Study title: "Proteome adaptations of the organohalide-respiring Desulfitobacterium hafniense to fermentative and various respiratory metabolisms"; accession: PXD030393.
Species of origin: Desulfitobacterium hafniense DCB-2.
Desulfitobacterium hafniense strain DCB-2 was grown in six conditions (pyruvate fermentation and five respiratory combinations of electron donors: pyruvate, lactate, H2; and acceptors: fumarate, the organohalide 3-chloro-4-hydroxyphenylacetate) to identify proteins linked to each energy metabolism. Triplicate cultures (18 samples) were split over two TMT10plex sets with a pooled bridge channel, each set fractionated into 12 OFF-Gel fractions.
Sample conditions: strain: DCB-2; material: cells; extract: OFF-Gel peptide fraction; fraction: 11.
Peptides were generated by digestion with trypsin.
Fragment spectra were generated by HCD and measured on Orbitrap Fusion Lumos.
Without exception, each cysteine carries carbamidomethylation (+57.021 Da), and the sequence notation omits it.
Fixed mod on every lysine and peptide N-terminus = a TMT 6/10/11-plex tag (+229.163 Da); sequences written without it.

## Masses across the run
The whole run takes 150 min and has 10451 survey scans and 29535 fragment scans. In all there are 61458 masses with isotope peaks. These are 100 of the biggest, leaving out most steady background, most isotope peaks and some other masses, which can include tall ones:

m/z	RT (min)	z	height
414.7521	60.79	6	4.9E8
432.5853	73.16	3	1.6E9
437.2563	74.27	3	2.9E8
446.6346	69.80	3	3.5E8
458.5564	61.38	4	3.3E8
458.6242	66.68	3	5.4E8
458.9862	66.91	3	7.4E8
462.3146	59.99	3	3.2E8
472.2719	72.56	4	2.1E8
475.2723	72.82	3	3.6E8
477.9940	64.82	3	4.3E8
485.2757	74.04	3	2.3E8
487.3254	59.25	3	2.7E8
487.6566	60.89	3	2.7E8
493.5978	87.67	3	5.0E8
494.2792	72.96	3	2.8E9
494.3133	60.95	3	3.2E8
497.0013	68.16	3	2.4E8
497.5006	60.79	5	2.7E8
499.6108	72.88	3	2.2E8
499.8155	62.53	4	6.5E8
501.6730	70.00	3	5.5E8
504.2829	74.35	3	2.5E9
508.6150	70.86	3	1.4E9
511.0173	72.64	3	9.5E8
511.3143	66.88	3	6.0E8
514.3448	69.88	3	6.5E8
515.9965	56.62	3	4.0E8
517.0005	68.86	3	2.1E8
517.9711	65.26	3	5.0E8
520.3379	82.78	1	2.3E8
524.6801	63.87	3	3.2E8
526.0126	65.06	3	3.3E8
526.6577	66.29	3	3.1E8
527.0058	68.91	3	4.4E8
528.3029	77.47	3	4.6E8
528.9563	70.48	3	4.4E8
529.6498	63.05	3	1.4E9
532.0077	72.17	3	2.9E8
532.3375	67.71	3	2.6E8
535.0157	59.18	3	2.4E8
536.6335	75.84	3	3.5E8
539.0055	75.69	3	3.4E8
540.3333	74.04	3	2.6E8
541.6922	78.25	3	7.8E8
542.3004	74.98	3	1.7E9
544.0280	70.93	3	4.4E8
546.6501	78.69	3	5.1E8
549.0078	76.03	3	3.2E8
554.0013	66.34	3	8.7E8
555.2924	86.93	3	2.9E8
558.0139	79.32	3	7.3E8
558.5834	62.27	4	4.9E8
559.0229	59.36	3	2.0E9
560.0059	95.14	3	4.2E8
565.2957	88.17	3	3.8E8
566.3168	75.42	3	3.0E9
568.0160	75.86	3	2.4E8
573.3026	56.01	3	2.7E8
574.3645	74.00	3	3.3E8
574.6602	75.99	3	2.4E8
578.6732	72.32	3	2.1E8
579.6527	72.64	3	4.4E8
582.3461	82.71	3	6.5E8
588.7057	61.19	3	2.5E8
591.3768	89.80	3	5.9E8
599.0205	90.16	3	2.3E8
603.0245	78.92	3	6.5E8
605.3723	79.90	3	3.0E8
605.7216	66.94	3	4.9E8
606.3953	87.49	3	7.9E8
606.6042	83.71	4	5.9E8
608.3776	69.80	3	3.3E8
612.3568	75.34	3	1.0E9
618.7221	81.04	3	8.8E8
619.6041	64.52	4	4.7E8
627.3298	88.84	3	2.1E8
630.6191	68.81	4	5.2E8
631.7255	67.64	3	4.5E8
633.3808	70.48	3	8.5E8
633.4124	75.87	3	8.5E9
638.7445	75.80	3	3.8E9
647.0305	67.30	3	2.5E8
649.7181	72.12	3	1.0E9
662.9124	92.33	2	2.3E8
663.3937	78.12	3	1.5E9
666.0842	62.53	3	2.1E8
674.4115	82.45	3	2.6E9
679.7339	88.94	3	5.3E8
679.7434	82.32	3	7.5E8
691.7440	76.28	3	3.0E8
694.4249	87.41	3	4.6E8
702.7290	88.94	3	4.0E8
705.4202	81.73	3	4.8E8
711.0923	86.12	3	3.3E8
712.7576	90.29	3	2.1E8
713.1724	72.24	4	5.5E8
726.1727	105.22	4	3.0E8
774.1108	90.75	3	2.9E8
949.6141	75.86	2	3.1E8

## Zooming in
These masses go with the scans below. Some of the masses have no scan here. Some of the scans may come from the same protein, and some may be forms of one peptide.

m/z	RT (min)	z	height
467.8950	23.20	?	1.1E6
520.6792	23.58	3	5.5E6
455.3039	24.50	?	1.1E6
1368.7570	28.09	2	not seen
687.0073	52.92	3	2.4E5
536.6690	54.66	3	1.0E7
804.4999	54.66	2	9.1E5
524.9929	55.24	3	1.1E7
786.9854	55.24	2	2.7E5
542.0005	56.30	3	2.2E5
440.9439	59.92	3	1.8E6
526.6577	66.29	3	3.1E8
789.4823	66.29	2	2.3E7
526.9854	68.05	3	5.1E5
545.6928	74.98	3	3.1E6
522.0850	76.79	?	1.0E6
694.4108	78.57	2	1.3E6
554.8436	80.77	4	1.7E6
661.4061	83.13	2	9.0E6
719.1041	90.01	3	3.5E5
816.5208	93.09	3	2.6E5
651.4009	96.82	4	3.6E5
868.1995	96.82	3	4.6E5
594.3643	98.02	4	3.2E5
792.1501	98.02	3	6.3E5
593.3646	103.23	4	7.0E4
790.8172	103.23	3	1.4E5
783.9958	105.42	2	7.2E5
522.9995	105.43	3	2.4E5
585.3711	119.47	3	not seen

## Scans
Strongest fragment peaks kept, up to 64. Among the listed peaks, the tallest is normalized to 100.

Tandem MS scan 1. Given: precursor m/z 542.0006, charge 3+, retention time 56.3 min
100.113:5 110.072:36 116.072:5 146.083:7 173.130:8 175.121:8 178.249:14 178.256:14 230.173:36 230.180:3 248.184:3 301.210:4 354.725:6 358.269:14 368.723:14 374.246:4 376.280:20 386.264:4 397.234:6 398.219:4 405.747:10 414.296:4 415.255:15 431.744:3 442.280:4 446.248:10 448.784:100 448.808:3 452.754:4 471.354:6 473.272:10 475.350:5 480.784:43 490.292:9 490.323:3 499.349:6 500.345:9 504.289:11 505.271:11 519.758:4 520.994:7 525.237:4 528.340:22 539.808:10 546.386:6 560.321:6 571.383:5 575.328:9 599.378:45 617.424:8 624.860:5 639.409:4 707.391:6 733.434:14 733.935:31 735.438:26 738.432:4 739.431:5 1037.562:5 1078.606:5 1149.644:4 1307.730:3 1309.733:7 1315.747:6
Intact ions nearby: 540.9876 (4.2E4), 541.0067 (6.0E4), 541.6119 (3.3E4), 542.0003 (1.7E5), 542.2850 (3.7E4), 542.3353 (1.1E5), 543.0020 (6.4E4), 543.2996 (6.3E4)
Suggested sequence: KAM[+31.9898]GEAAVK
Estimated confidence: tentative
Source protein: Biotin carboxylase (Dhaf_3507, B8FQ64), if the peptide is right
Annotated peaks: cleaved tag 230.173; y1-H2O 358.269; y1 376.280; y2 475.350; b5++ 504.289; b6++ 539.808; y3 546.386; b7++ 575.328; y4 617.424; b8++ 624.860; y8 1037.562; b6 1078.606; b7 1149.644

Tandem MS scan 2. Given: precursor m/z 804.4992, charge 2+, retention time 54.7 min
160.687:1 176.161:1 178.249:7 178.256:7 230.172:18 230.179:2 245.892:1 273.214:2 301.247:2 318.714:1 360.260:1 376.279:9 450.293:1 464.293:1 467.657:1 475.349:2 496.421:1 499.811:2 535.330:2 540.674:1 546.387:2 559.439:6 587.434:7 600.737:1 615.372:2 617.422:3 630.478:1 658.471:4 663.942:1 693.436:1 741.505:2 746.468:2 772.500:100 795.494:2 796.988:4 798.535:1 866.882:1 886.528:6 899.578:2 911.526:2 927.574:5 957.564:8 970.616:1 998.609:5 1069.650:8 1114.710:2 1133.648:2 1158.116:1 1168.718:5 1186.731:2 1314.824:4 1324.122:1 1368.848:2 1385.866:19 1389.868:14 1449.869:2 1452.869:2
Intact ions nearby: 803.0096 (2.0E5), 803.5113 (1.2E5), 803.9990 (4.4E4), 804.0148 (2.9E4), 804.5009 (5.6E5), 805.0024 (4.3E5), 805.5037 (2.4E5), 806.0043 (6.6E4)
Suggested sequence: KAM[+15.9949]GEAAVK
Estimated confidence: fairly confident
Source protein: Biotin carboxylase (Dhaf_3507, B8FQ64)
Annotated peaks: cleaved tag 230.172; y1 376.279; y2 475.349; y3 546.387; a1 559.439; b1 587.434; y4 617.422; a2 630.478; b2 658.471; b3-CH4SO 741.505; y5 746.468; precursor-CH4SO++ 772.500; precursor-H2O++ 795.494; b4-CH4SO 798.535; y7-CH4SO 886.528; b5-CH4SO 927.574; y8-CH4SO 957.564; b6-CH4SO 998.609; b7-CH4SO 1069.650; b7 1133.648; b8-CH4SO 1168.718

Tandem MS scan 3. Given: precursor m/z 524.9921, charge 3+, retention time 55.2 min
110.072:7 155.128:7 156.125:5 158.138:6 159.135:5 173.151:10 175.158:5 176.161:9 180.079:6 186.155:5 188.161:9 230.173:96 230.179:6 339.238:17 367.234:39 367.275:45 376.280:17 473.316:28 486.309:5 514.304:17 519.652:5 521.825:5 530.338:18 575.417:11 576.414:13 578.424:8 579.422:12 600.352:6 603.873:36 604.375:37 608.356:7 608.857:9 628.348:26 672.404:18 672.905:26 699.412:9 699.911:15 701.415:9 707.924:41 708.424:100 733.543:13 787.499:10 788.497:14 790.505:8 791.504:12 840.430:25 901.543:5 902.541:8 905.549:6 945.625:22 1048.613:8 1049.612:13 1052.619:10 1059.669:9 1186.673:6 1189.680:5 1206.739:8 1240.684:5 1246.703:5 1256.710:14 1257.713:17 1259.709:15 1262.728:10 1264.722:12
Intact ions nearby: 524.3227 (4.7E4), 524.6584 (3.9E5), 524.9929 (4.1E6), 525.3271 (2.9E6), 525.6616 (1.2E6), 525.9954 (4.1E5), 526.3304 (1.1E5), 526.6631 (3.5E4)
Suggested sequence: HFNPDKK
Estimated confidence: fairly confident
Source protein: Exodeoxyribonuclease III Xth (Dhaf_4586, B8FWT9)
Annotated peaks: imm. H 110.072; cleaved tag 230.173; a1 339.238; b1 367.234; y2++ 367.275; y1 376.280; y4++ 473.316; a2 486.309; b2 514.304; y5-NH3++ 521.825; y5++ 530.338; a3 600.352; y6++ 603.873; y6++ 13C 604.375; b3 628.348; y2 733.543; b5 840.430; y4 945.625; y5 1059.669; y6 1206.739

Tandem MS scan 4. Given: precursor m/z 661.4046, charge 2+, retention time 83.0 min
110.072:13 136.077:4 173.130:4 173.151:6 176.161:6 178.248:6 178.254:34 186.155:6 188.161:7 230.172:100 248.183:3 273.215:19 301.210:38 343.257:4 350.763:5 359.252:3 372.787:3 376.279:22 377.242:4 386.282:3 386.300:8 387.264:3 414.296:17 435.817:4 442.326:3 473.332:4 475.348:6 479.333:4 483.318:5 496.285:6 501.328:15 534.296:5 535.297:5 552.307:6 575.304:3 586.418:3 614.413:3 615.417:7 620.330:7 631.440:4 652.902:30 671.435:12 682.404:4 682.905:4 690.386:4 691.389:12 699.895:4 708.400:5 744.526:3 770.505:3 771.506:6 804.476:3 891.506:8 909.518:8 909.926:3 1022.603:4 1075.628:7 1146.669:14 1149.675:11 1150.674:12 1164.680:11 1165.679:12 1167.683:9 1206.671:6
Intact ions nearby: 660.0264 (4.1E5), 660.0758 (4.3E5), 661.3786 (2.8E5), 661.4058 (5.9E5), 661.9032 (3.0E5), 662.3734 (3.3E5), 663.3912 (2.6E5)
Suggested sequence: unassigned

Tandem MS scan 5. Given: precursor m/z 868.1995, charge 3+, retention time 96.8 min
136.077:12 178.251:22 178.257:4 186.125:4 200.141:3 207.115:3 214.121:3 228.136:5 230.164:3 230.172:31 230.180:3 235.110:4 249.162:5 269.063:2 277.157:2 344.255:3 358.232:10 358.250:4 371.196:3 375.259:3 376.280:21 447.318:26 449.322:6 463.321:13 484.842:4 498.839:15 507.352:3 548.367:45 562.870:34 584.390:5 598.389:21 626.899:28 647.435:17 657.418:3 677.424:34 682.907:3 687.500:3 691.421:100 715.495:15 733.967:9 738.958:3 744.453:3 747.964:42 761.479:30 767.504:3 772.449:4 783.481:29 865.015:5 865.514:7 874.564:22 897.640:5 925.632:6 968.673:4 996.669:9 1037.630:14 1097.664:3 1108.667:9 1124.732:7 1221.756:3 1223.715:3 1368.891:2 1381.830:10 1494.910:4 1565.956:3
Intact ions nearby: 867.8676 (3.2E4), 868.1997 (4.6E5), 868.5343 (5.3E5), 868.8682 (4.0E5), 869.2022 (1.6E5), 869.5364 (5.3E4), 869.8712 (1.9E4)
Suggested sequence: QKPLAQAGELAYLNVTAK
Estimated confidence: confident
Source protein: RNA binding S1 domain protein (Dhaf_2903, B8FYK3)
Annotated peaks: imm. Y 136.077; internal NV-CO 186.125; internal LN-CO 200.141; internal AY-CO 207.115; internal NV 214.121; internal LN 228.136; cleaved tag 230.172; internal AY 235.110; internal YL-CO 249.162; internal YL 277.157; b1 358.232; b2++ 358.250; internal AGEL 371.196; y1 376.280; y2 447.318; b4++ 463.321; b5++ 498.839; y3 548.367; b6++ 562.870; b7++ 598.389; b8++ 626.899; y4 647.435; b9-NH3++ 682.907; a2 687.500; b9++ 691.421; b2 715.495; b10-H2O++ 738.958; y5-NH3 744.453; b10++ 747.964; y5 761.479; b11++ 783.481; b12++ 865.015; b12++ 13C 865.514; y6 874.564; a4 897.640; b4 925.632; a5 968.673; b5 996.669; y7 1037.630; y8 1108.667; b6 1124.732; y9 1221.756; b9 1381.830; b10 1494.910; b11 1565.956

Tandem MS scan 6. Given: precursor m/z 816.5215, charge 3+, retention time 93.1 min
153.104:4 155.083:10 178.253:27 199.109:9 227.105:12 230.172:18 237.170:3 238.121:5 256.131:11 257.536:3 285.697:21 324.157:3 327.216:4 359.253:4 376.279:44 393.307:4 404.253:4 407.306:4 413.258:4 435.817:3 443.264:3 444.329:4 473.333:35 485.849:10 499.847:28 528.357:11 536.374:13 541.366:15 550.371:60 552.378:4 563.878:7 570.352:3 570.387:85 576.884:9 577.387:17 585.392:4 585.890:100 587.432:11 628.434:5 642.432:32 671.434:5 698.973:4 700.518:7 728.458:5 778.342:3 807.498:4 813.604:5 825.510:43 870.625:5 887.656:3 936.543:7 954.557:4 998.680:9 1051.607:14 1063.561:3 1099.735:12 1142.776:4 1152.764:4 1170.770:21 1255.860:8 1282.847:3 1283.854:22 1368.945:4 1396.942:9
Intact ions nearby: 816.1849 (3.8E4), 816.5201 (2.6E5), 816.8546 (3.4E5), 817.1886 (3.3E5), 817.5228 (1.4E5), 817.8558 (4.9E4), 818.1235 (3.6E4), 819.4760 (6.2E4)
Suggested sequence: KLIGQTALLPEPGTPPK
Estimated confidence: confident
Source protein: Gamma-glutamyltransferase (Dhaf_3867, B8FS95)
Annotated peaks: internal PG 155.083; internal TP 199.109; internal PE 227.105; cleaved tag 230.172; y2++ 237.170; internal PGT-H2O 238.121; internal PGT 256.131; y3++ 285.697; internal PEP 324.157; y4-H2O++ 327.216; y1-NH3 359.253; y1 376.279; y6-H2O++ 404.253; b3++ 407.306; y6++ 413.258; b4++ 435.817; y2 473.333; b5++ 499.847; b6-H2O++ 541.366; b6++ 550.371; y3-H2O 552.378; y3 570.387; b7-H2O++ 576.884; b7++ 585.890; b1 587.432; b8++ 642.432; y4 671.434; b9++ 698.973; b2 700.518; y5 728.458; y6-H2O 807.498; b3 813.604; y6 825.510; b4 870.625; y7-H2O 936.543; y7 954.557; b5 998.680; y8 1051.607; b6 1099.735; a7 1142.776; b7-H2O 1152.764; b7 1170.770; a8 1255.860; b8 1283.854; a9 1368.945; b9 1396.942

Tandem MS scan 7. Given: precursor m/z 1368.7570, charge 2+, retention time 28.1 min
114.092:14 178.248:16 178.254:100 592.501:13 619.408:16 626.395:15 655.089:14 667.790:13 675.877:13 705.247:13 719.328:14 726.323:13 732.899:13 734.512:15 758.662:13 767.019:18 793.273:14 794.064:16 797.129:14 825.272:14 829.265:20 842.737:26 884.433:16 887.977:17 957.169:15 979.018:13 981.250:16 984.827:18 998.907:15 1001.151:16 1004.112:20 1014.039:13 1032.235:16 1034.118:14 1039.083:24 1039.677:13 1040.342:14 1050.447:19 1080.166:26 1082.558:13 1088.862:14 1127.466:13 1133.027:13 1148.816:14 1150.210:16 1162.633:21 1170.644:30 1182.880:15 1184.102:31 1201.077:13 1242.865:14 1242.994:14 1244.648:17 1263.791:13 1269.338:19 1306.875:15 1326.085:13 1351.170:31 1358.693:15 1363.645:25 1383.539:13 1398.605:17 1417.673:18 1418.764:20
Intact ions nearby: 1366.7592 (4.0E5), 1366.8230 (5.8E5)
Suggested sequence: no confident match

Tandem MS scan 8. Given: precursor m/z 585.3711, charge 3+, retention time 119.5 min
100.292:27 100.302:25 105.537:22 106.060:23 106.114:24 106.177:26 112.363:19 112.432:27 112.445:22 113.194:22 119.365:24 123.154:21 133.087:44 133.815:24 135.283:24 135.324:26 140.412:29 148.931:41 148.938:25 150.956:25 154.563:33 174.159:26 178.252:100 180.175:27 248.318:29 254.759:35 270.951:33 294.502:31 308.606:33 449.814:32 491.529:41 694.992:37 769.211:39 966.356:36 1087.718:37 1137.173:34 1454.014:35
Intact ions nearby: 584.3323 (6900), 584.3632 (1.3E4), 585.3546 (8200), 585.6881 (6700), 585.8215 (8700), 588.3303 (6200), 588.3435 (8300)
Suggested sequence: no reliable match

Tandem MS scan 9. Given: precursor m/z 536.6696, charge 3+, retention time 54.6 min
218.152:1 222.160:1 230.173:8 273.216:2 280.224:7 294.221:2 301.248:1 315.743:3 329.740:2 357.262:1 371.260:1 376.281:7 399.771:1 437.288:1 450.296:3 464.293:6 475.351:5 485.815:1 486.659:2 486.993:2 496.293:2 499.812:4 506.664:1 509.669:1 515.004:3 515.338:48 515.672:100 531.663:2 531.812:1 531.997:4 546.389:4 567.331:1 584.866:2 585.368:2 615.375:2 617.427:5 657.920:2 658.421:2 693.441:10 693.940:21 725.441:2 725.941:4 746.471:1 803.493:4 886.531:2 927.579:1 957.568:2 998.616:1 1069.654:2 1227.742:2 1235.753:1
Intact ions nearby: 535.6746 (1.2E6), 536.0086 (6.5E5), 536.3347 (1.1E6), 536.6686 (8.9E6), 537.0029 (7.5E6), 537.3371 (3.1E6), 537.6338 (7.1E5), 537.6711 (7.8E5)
Same neutral mass as scan 2, at another charge and at about the same time. Shared peaks include scan 2's y1, y2, y3, y4 and y5.
Suggested sequence: KAM[+15.9949]GEAAVK
Estimated confidence: fairly confident
Source protein: Biotin carboxylase (Dhaf_3507, B8FQ64)
Annotated peaks: cleaved tag 230.173; b1++ 294.221; b2++ 329.740; y1 376.281; y2 475.351; b5++ 496.293; precursor-CH4SO+++ 515.338; b6++ 531.812; y3 546.389; b7++ 567.331; y4 617.427; y5 746.471; y6 803.493; y7-CH4SO 886.531; b5-CH4SO 927.579; y8-CH4SO 957.568; b6-CH4SO 998.616; b7-CH4SO 1069.654

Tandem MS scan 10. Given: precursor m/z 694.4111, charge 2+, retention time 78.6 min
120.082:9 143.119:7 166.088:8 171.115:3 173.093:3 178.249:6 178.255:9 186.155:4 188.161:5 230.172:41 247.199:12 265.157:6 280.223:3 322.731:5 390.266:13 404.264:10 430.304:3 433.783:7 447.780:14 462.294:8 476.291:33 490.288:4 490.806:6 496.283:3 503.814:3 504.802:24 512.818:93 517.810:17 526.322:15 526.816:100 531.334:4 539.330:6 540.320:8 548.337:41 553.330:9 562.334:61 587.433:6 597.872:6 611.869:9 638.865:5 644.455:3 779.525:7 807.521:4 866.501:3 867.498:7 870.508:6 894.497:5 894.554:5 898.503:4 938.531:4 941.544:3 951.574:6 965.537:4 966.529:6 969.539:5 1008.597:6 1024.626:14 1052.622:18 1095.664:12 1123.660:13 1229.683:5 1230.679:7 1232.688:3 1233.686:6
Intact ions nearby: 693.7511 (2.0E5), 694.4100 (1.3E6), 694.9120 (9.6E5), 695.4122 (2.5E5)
Suggested sequence: KGYSGTAVF
Estimated confidence: confident
Source protein: Exodeoxyribonuclease III Xth (Dhaf_4586, B8FWT9)
Annotated peaks: imm. F 120.082; internal AV-CO 143.119; y1 166.088; internal AV 171.115; internal TA 173.093; cleaved tag 230.172; y2 265.157; b4++ 447.780; b5++ 476.291; b6-H2O++ 517.810; b6++ 526.816; b7-H2O++ 553.330; b7++ 562.334; b1 587.433; b8++ 611.869; b2 644.455; a3 779.525; b3 807.521; b4 894.554; b5 951.574; a6 1024.626; b6 1052.622; a7 1095.664; b7 1123.660

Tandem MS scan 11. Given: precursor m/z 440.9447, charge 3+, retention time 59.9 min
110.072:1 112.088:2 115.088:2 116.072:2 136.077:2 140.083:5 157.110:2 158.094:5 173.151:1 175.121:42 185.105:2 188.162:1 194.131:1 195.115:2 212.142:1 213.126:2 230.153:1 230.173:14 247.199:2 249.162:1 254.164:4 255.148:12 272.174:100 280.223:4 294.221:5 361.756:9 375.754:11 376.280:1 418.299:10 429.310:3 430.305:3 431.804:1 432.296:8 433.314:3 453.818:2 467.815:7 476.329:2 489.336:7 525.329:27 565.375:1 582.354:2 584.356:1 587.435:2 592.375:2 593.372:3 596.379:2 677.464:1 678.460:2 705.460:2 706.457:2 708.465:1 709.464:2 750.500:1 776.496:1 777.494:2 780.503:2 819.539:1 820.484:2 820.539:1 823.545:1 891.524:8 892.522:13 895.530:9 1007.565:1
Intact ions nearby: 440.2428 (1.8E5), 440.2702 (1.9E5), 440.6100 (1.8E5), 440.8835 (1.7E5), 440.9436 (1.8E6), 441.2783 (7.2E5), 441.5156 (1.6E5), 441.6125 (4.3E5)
Suggested sequence: KYIADPR
Estimated confidence: leaning
Source protein: Gamma-glutamyltransferase (Dhaf_3867, B8FS95), if the peptide is right
Annotated peaks: imm. R-NH3 112.088; imm. Y 136.077; y1-H2O 157.110; y1-NH3 158.094; y1 175.121; cleaved tag 230.173; y2-H2O 254.164; y2-NH3 255.148; y2 272.174; b1++ 294.221; b2++ 375.754; b3++ 432.296; b4++ 467.815; b5++ 525.329; b1 587.435; b2 750.500

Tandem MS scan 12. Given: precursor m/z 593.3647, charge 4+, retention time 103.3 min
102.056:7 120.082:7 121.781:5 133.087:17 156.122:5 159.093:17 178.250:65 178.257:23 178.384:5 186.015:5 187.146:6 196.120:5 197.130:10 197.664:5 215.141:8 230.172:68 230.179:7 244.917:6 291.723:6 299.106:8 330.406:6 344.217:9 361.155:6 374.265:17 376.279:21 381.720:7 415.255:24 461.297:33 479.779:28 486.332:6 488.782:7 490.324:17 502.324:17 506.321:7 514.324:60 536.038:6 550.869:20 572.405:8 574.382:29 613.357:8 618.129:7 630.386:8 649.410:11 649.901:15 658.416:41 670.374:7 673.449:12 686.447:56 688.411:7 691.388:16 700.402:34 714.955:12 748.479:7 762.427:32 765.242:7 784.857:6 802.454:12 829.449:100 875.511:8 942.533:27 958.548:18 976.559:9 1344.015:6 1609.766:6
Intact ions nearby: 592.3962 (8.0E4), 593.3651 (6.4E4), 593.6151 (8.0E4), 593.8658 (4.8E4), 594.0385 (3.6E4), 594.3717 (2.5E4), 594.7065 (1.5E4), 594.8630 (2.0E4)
Suggested sequence: NAVWELLQSGKPVNK
Estimated confidence: confident
Source protein: RNA methyltransferase, TrmH family, group 3 (Dhaf_0401, B8G1U5)
Annotated peaks: imm. E 102.056; imm. W 159.093; internal PV 197.130; cleaved tag 230.172; b1 344.217; y1 376.279; b2 415.255; a3 486.332; y2 490.324; internal SGK 502.324; b3 514.324; y6++ 550.869; internal QSGK 630.386; y8-H2O++ 649.410; y8-NH3++ 649.901; y8++ 658.416; y4 686.447; b4 700.402; y9++ 714.955; b5 829.449; b6 942.533

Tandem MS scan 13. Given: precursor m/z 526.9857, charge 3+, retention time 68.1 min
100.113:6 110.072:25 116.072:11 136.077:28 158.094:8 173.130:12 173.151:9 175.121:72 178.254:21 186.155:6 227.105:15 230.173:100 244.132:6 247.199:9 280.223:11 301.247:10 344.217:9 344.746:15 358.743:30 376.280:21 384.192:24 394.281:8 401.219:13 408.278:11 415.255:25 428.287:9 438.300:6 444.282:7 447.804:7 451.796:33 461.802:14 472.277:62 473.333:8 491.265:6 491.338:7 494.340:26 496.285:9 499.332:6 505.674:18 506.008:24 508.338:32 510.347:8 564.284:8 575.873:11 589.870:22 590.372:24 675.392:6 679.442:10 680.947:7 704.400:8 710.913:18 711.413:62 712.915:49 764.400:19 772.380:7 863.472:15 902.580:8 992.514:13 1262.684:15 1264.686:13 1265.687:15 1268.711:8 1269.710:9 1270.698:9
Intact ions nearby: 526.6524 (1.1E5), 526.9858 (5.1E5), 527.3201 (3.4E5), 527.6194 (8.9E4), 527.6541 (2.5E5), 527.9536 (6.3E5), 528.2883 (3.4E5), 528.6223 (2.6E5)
Suggested sequence: KQ[+0.9840]VSIYPER
Estimated confidence: confident
Source protein: Large ribosomal subunit protein bL27 (rpmA, B8FUS1)
Annotated peaks: imm. Y 136.077; y1-NH3 158.094; y1 175.121; cleaved tag 230.173; b2++ 358.743; y3-NH3 384.192; y3 401.219; b3++ 408.278; b4++ 451.796; b5-H2O++ 499.332; b5++ 508.338; y4 564.284; b6++ 589.870; b6++ 13C 590.372; y6 764.400; y7 863.472; b4 902.580; y8 992.514

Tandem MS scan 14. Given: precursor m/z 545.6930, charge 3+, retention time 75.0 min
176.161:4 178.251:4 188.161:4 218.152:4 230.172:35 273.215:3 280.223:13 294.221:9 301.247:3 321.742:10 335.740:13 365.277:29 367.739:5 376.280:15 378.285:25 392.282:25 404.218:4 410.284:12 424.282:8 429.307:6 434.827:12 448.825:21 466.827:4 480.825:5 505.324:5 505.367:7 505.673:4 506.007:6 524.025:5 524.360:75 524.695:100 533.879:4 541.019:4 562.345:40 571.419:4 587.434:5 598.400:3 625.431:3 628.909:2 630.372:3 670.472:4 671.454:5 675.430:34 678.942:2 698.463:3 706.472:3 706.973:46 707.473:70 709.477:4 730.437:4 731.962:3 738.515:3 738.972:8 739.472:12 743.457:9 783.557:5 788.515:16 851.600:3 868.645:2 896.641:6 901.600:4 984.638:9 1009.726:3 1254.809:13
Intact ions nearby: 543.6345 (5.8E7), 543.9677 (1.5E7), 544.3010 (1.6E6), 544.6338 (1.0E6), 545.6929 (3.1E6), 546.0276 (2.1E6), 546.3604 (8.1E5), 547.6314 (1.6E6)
Suggested sequence: KM[+15.9949]LILEGK
Estimated confidence: fairly confident
Source protein: DNA-3-methyladenine glycosylase I (Dhaf_1933, B8FR58)
Annotated peaks: cleaved tag 230.172; b1++ 294.221; b2++ 367.739; y1 376.280; b3++ 424.282; b4++ 480.825; precursor-CH4SO+++ 524.360; precursor-CH4SO+++ 13C 524.695; y3 562.345; b1 587.434; b2-CH4SO 670.472; y4 675.430; a2 706.472; b3-CH4SO 783.557; y5 788.515; b4-CH4SO 896.641; y6 901.600; y7-CH4SO 984.638; b5-CH4SO 1009.726

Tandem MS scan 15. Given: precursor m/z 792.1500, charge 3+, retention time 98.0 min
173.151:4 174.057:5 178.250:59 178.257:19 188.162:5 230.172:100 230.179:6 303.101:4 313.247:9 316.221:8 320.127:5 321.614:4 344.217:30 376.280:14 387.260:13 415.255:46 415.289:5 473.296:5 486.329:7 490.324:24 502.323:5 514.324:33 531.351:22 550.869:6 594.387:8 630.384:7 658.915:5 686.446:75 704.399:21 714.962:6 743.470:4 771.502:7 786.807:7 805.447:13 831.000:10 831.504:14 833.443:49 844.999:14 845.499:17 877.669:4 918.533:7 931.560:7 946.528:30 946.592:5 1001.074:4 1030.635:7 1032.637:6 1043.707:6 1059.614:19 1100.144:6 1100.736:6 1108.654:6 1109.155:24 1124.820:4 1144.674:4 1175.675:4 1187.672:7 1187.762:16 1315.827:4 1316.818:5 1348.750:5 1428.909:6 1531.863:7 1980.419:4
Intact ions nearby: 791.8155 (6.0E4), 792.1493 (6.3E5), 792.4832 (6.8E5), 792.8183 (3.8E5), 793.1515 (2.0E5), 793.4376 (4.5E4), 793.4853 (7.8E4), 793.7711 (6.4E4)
Against scan 12, the neutral mass is about 4.00 Da heavier. The peaks in common include scan 12's b1, b2, b3, y1, y2, y4, y6++ and y9++. Moved by the same mass: that scan's b4 to 704.399, b5 to 833.443, b6 to 946.528.
Suggested sequence: NAVW[+3.9949]ELLQSGKPVNK
Estimated confidence: fairly confident
Source protein: RNA methyltransferase, TrmH family, group 3 (Dhaf_0401, B8G1U5)
Annotated peaks: cleaved tag 230.172; a1 316.221; internal W[+3.9949]E 320.127; b1 344.217; y1 376.280; a2 387.260; b2 415.255; internal GK 415.289; y2-NH3 473.296; a3 486.329; y2 490.324; internal SGK 502.323; b3 514.324; y6++ 550.869; y7++ 594.387; internal QSGK 630.384; y4 686.446; b4 704.399; y9++ 714.962; y10++ 771.502; a5 805.447; b5 833.443; b11++ 844.999; b11++ 13C 845.499; a6 918.533; b6 946.528; y5 1043.707; b7 1059.614; y6 1100.736; b8 1187.672; y7 1187.762; y8 1315.827; y9 1428.909

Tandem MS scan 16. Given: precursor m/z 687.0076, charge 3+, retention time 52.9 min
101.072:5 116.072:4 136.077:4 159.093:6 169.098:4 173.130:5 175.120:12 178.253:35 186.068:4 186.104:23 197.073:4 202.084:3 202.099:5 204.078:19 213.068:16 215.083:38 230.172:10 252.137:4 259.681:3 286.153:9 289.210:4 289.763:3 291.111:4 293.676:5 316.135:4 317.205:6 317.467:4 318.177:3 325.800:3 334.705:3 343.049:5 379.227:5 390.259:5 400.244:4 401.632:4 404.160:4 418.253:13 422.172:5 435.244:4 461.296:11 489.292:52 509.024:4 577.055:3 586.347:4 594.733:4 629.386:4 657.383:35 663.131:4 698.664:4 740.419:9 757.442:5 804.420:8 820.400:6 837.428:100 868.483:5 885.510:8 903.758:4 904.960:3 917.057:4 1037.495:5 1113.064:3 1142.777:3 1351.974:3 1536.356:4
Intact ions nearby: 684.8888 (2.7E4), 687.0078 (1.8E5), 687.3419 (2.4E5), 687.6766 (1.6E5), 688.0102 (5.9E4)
Suggested sequence: no reliable match

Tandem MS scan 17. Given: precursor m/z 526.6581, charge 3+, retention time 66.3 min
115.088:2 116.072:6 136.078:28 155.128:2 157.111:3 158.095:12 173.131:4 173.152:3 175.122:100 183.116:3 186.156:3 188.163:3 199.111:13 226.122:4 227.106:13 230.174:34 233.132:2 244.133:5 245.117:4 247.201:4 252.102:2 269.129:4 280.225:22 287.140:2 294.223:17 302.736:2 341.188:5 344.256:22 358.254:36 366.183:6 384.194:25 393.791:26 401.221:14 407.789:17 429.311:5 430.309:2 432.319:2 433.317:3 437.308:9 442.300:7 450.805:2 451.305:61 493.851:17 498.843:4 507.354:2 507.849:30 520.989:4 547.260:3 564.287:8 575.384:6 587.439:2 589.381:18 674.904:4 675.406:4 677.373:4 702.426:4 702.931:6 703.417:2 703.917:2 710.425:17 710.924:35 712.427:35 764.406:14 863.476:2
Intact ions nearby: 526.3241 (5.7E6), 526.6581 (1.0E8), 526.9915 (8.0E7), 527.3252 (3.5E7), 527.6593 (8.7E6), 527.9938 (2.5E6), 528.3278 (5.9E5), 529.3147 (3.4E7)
Against scan 13, the neutral mass is about 0.98 Da lighter. Shared peaks include scan 13's y1, y3, y4, y6 and y7. Moved by the same mass, divided by the ion's charge: that scan's b2++ to 358.254, b3++ to 407.789, b4++ to 451.305, b5++ to 507.849, b6++ to 589.381.
Suggested sequence: KQVSIYPER
Estimated confidence: confident
Source protein: Large ribosomal subunit protein bL27 (rpmA, B8FUS1)
Annotated peaks: imm. Y 136.078; y1-H2O 157.111; y1-NH3 158.095; y1 175.122; internal PE-CO 199.111; internal PE 227.106; cleaved tag 230.174; y2-NH3 287.140; b1++ 294.223; b2++ 358.254; y3-NH3 384.194; y3 401.221; b3++ 407.789; b4-H2O++ 442.300; b4++ 451.305; b5-H2O++ 498.843; b5++ 507.849; precursor-NH3+++ 520.989; y4-NH3 547.260; y4 564.287; b1 587.439; b6++ 589.381; y5 677.373; b8++ 702.426; b8++ 13C 702.931; y6 764.406; y7 863.476

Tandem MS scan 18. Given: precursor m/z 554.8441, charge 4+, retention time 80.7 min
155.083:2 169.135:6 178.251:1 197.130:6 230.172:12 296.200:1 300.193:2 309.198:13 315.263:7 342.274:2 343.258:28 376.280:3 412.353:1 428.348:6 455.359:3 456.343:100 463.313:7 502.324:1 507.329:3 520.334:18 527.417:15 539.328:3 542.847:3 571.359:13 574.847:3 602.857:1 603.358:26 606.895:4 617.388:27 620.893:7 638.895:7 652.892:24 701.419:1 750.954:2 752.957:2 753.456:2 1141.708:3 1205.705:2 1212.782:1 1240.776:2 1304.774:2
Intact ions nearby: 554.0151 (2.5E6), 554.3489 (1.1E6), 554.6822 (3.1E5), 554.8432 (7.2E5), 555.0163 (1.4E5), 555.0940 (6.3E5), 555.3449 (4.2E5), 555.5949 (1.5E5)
Suggested sequence: KTM[+15.9949]IEAGVPVVPGSK
Estimated confidence: confident
Source protein: Biotin carboxylase (Dhaf_3507, B8FQ64)
Annotated peaks: cleaved tag 230.172; internal VPV 296.200; y4-H2O++ 300.193; y4++ 309.198; y1 376.280; y2 463.313; y3-H2O 502.324; y3 520.334; b5++ 539.328; b6++ 574.847; b7++ 603.358; y4 617.388; b8++ 652.892; b9++ 701.419; b10++ 750.954; b7-CH4SO 1141.708; b7 1205.705; b8-CH4SO 1240.776; b8 1304.774

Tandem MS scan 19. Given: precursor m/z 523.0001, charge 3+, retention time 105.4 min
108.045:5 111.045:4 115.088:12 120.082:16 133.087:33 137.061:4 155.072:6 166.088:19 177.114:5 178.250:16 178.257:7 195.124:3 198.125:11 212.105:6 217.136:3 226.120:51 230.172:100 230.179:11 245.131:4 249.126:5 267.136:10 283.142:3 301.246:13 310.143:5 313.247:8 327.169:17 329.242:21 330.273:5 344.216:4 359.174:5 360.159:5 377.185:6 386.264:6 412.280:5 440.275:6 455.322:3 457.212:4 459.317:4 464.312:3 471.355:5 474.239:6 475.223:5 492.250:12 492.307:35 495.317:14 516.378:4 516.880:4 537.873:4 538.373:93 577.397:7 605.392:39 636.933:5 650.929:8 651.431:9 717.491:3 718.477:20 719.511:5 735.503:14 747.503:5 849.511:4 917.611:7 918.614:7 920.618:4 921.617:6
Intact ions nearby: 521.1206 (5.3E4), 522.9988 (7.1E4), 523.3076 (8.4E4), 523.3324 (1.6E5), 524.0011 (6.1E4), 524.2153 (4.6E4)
Suggested sequence: VYLLKPQTF
Estimated confidence: confident
Source protein: Peptidyl-tRNA hydrolase (pth, B8FZA5)
Annotated peaks: imm. F 120.082; y1 166.088; internal PQ-CO 198.125; internal PQ 226.120; cleaved tag 230.172; y2-H2O 249.126; y2 267.136; a1 301.246; internal PQT 327.169; b1 329.242; y3-H2O 377.185; internal KP 455.322; a2 464.312; internal LK 471.355; y4-H2O 474.239; y4-NH3 475.223; y4 492.250; b2 492.307; b5++ 538.373; a3 577.397; b3 605.392; b7++ 650.929; b7++ 13C 651.431; b4 718.477; internal YLLK 747.503; y5 849.511

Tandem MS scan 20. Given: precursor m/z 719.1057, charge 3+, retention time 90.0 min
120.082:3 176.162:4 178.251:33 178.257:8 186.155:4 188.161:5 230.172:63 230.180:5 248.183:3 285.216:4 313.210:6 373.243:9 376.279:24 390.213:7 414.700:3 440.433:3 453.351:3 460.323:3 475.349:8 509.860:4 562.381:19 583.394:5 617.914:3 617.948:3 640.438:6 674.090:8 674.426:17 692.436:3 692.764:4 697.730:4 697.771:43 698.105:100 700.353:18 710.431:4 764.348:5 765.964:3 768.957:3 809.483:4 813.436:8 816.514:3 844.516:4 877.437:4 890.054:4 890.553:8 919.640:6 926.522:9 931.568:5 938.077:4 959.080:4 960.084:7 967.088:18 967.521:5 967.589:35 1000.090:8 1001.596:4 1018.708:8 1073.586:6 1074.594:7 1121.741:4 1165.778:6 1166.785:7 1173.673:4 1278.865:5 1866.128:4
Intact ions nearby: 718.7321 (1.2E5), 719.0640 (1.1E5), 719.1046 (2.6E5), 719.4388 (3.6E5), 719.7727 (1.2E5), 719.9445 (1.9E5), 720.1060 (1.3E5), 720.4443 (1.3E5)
Suggested sequence: M[+15.9949]NSGEILFVKSVK
Estimated confidence: confident
Source protein: CRISPR-associated protein, CT1132 family (Dhaf_3938, B8FSG4)
Annotated peaks: imm. F 120.082; cleaved tag 230.172; y1 376.279; y4++ 460.323; y2 475.349; y5++ 509.860; y3 562.381; y6++ 583.394; precursor-CH4SO+++ 697.771; precursor-CH4SO+++ 13C 698.105; b5-CH4SO 700.353; b5 764.348; b6-CH4SO 813.436; b6 877.437; y12++ 890.054; y12++ 13C 890.553; y4 919.640; b7-CH4SO 926.522; y5 1018.708; b8-CH4SO 1073.586; b8-CH4SO 13C 1074.594; y6 1165.778; y6 13C 1166.785; y7 1278.865

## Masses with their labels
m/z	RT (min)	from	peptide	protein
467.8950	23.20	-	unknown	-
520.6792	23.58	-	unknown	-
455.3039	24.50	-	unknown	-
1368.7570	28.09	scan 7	unknown	-
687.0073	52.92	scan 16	unknown	-
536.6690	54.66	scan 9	KAM[+15.9949]GEAAVK	Biotin carboxylase (B8FQ64)
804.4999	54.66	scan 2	KAM[+15.9949]GEAAVK	Biotin carboxylase (B8FQ64)
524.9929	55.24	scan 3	HFNPDKK	Exodeoxyribonuclease III Xth (B8FWT9)
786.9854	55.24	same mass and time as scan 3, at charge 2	HFNPDKK	Exodeoxyribonuclease III Xth (B8FWT9)
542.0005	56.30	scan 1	KAM[+31.9898]GEAAVK (only a guess)	Biotin carboxylase (B8FQ64), if the peptide is right
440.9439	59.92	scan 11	KYIADPR (uncertain)	Gamma-glutamyltransferase (B8FS95), if the peptide is right
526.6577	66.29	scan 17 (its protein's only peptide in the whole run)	KQVSIYPER	rpmA (rests on one peptide)
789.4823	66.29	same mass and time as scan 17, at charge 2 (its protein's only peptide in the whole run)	KQVSIYPER	rpmA (rests on one peptide)
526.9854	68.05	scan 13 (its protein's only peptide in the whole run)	KQ[+0.9840]VSIYPER	rpmA (rests on one peptide)
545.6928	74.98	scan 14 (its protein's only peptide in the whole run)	KM[+15.9949]LILEGK	DNA-3-methyladenine glycosylase I (B8FR58) (rests on one peptide)
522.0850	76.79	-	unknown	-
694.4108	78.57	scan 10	KGYSGTAVF	Exodeoxyribonuclease III Xth (B8FWT9)
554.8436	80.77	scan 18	KTM[+15.9949]IEAGVPVVPGSK	Biotin carboxylase (B8FQ64)
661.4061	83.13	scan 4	unknown	-
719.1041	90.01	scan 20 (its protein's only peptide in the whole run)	M[+15.9949]NSGEILFVKSVK	CRISPR-associated protein, CT1132 family (B8FSG4) (rests on one peptide)
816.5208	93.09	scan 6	KLIGQTALLPEPGTPPK	Gamma-glutamyltransferase (B8FS95)
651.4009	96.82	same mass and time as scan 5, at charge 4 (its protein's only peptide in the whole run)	QKPLAQAGELAYLNVTAK	RNA binding S1 domain protein (B8FYK3) (rests on one peptide)
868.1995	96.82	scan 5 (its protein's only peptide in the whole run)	QKPLAQAGELAYLNVTAK	RNA binding S1 domain protein (B8FYK3) (rests on one peptide)
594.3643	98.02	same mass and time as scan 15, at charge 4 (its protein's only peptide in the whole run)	NAVW[+3.9949]ELLQSGKPVNK	RNA methyltransferase, TrmH family, group 3 (B8G1U5) (rests on one peptide)
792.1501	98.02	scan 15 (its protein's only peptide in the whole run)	NAVW[+3.9949]ELLQSGKPVNK	RNA methyltransferase, TrmH family, group 3 (B8G1U5) (rests on one peptide)
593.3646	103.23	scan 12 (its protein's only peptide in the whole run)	NAVWELLQSGKPVNK	RNA methyltransferase, TrmH family, group 3 (B8G1U5) (rests on one peptide)
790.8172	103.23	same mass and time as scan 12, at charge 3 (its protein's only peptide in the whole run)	NAVWELLQSGKPVNK	RNA methyltransferase, TrmH family, group 3 (B8G1U5) (rests on one peptide)
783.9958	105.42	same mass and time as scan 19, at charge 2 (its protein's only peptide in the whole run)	VYLLKPQTF	pth (rests on one peptide)
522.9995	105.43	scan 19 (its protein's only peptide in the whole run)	VYLLKPQTF	pth (rests on one peptide)
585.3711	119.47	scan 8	unknown	-

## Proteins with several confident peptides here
- Scans 2, 9 and 18: 2 peptides of Biotin carboxylase (Dhaf_3507, B8FQ64). These scans cover residues 121-135 and 253-261 of its 448 residues. Scan 1 may belong here too.
- Scans 3 and 10: 2 peptides of Exodeoxyribonuclease III Xth (Dhaf_4586, B8FWT9). These scans cover residues 60-68 and 188-194 of its 250 residues.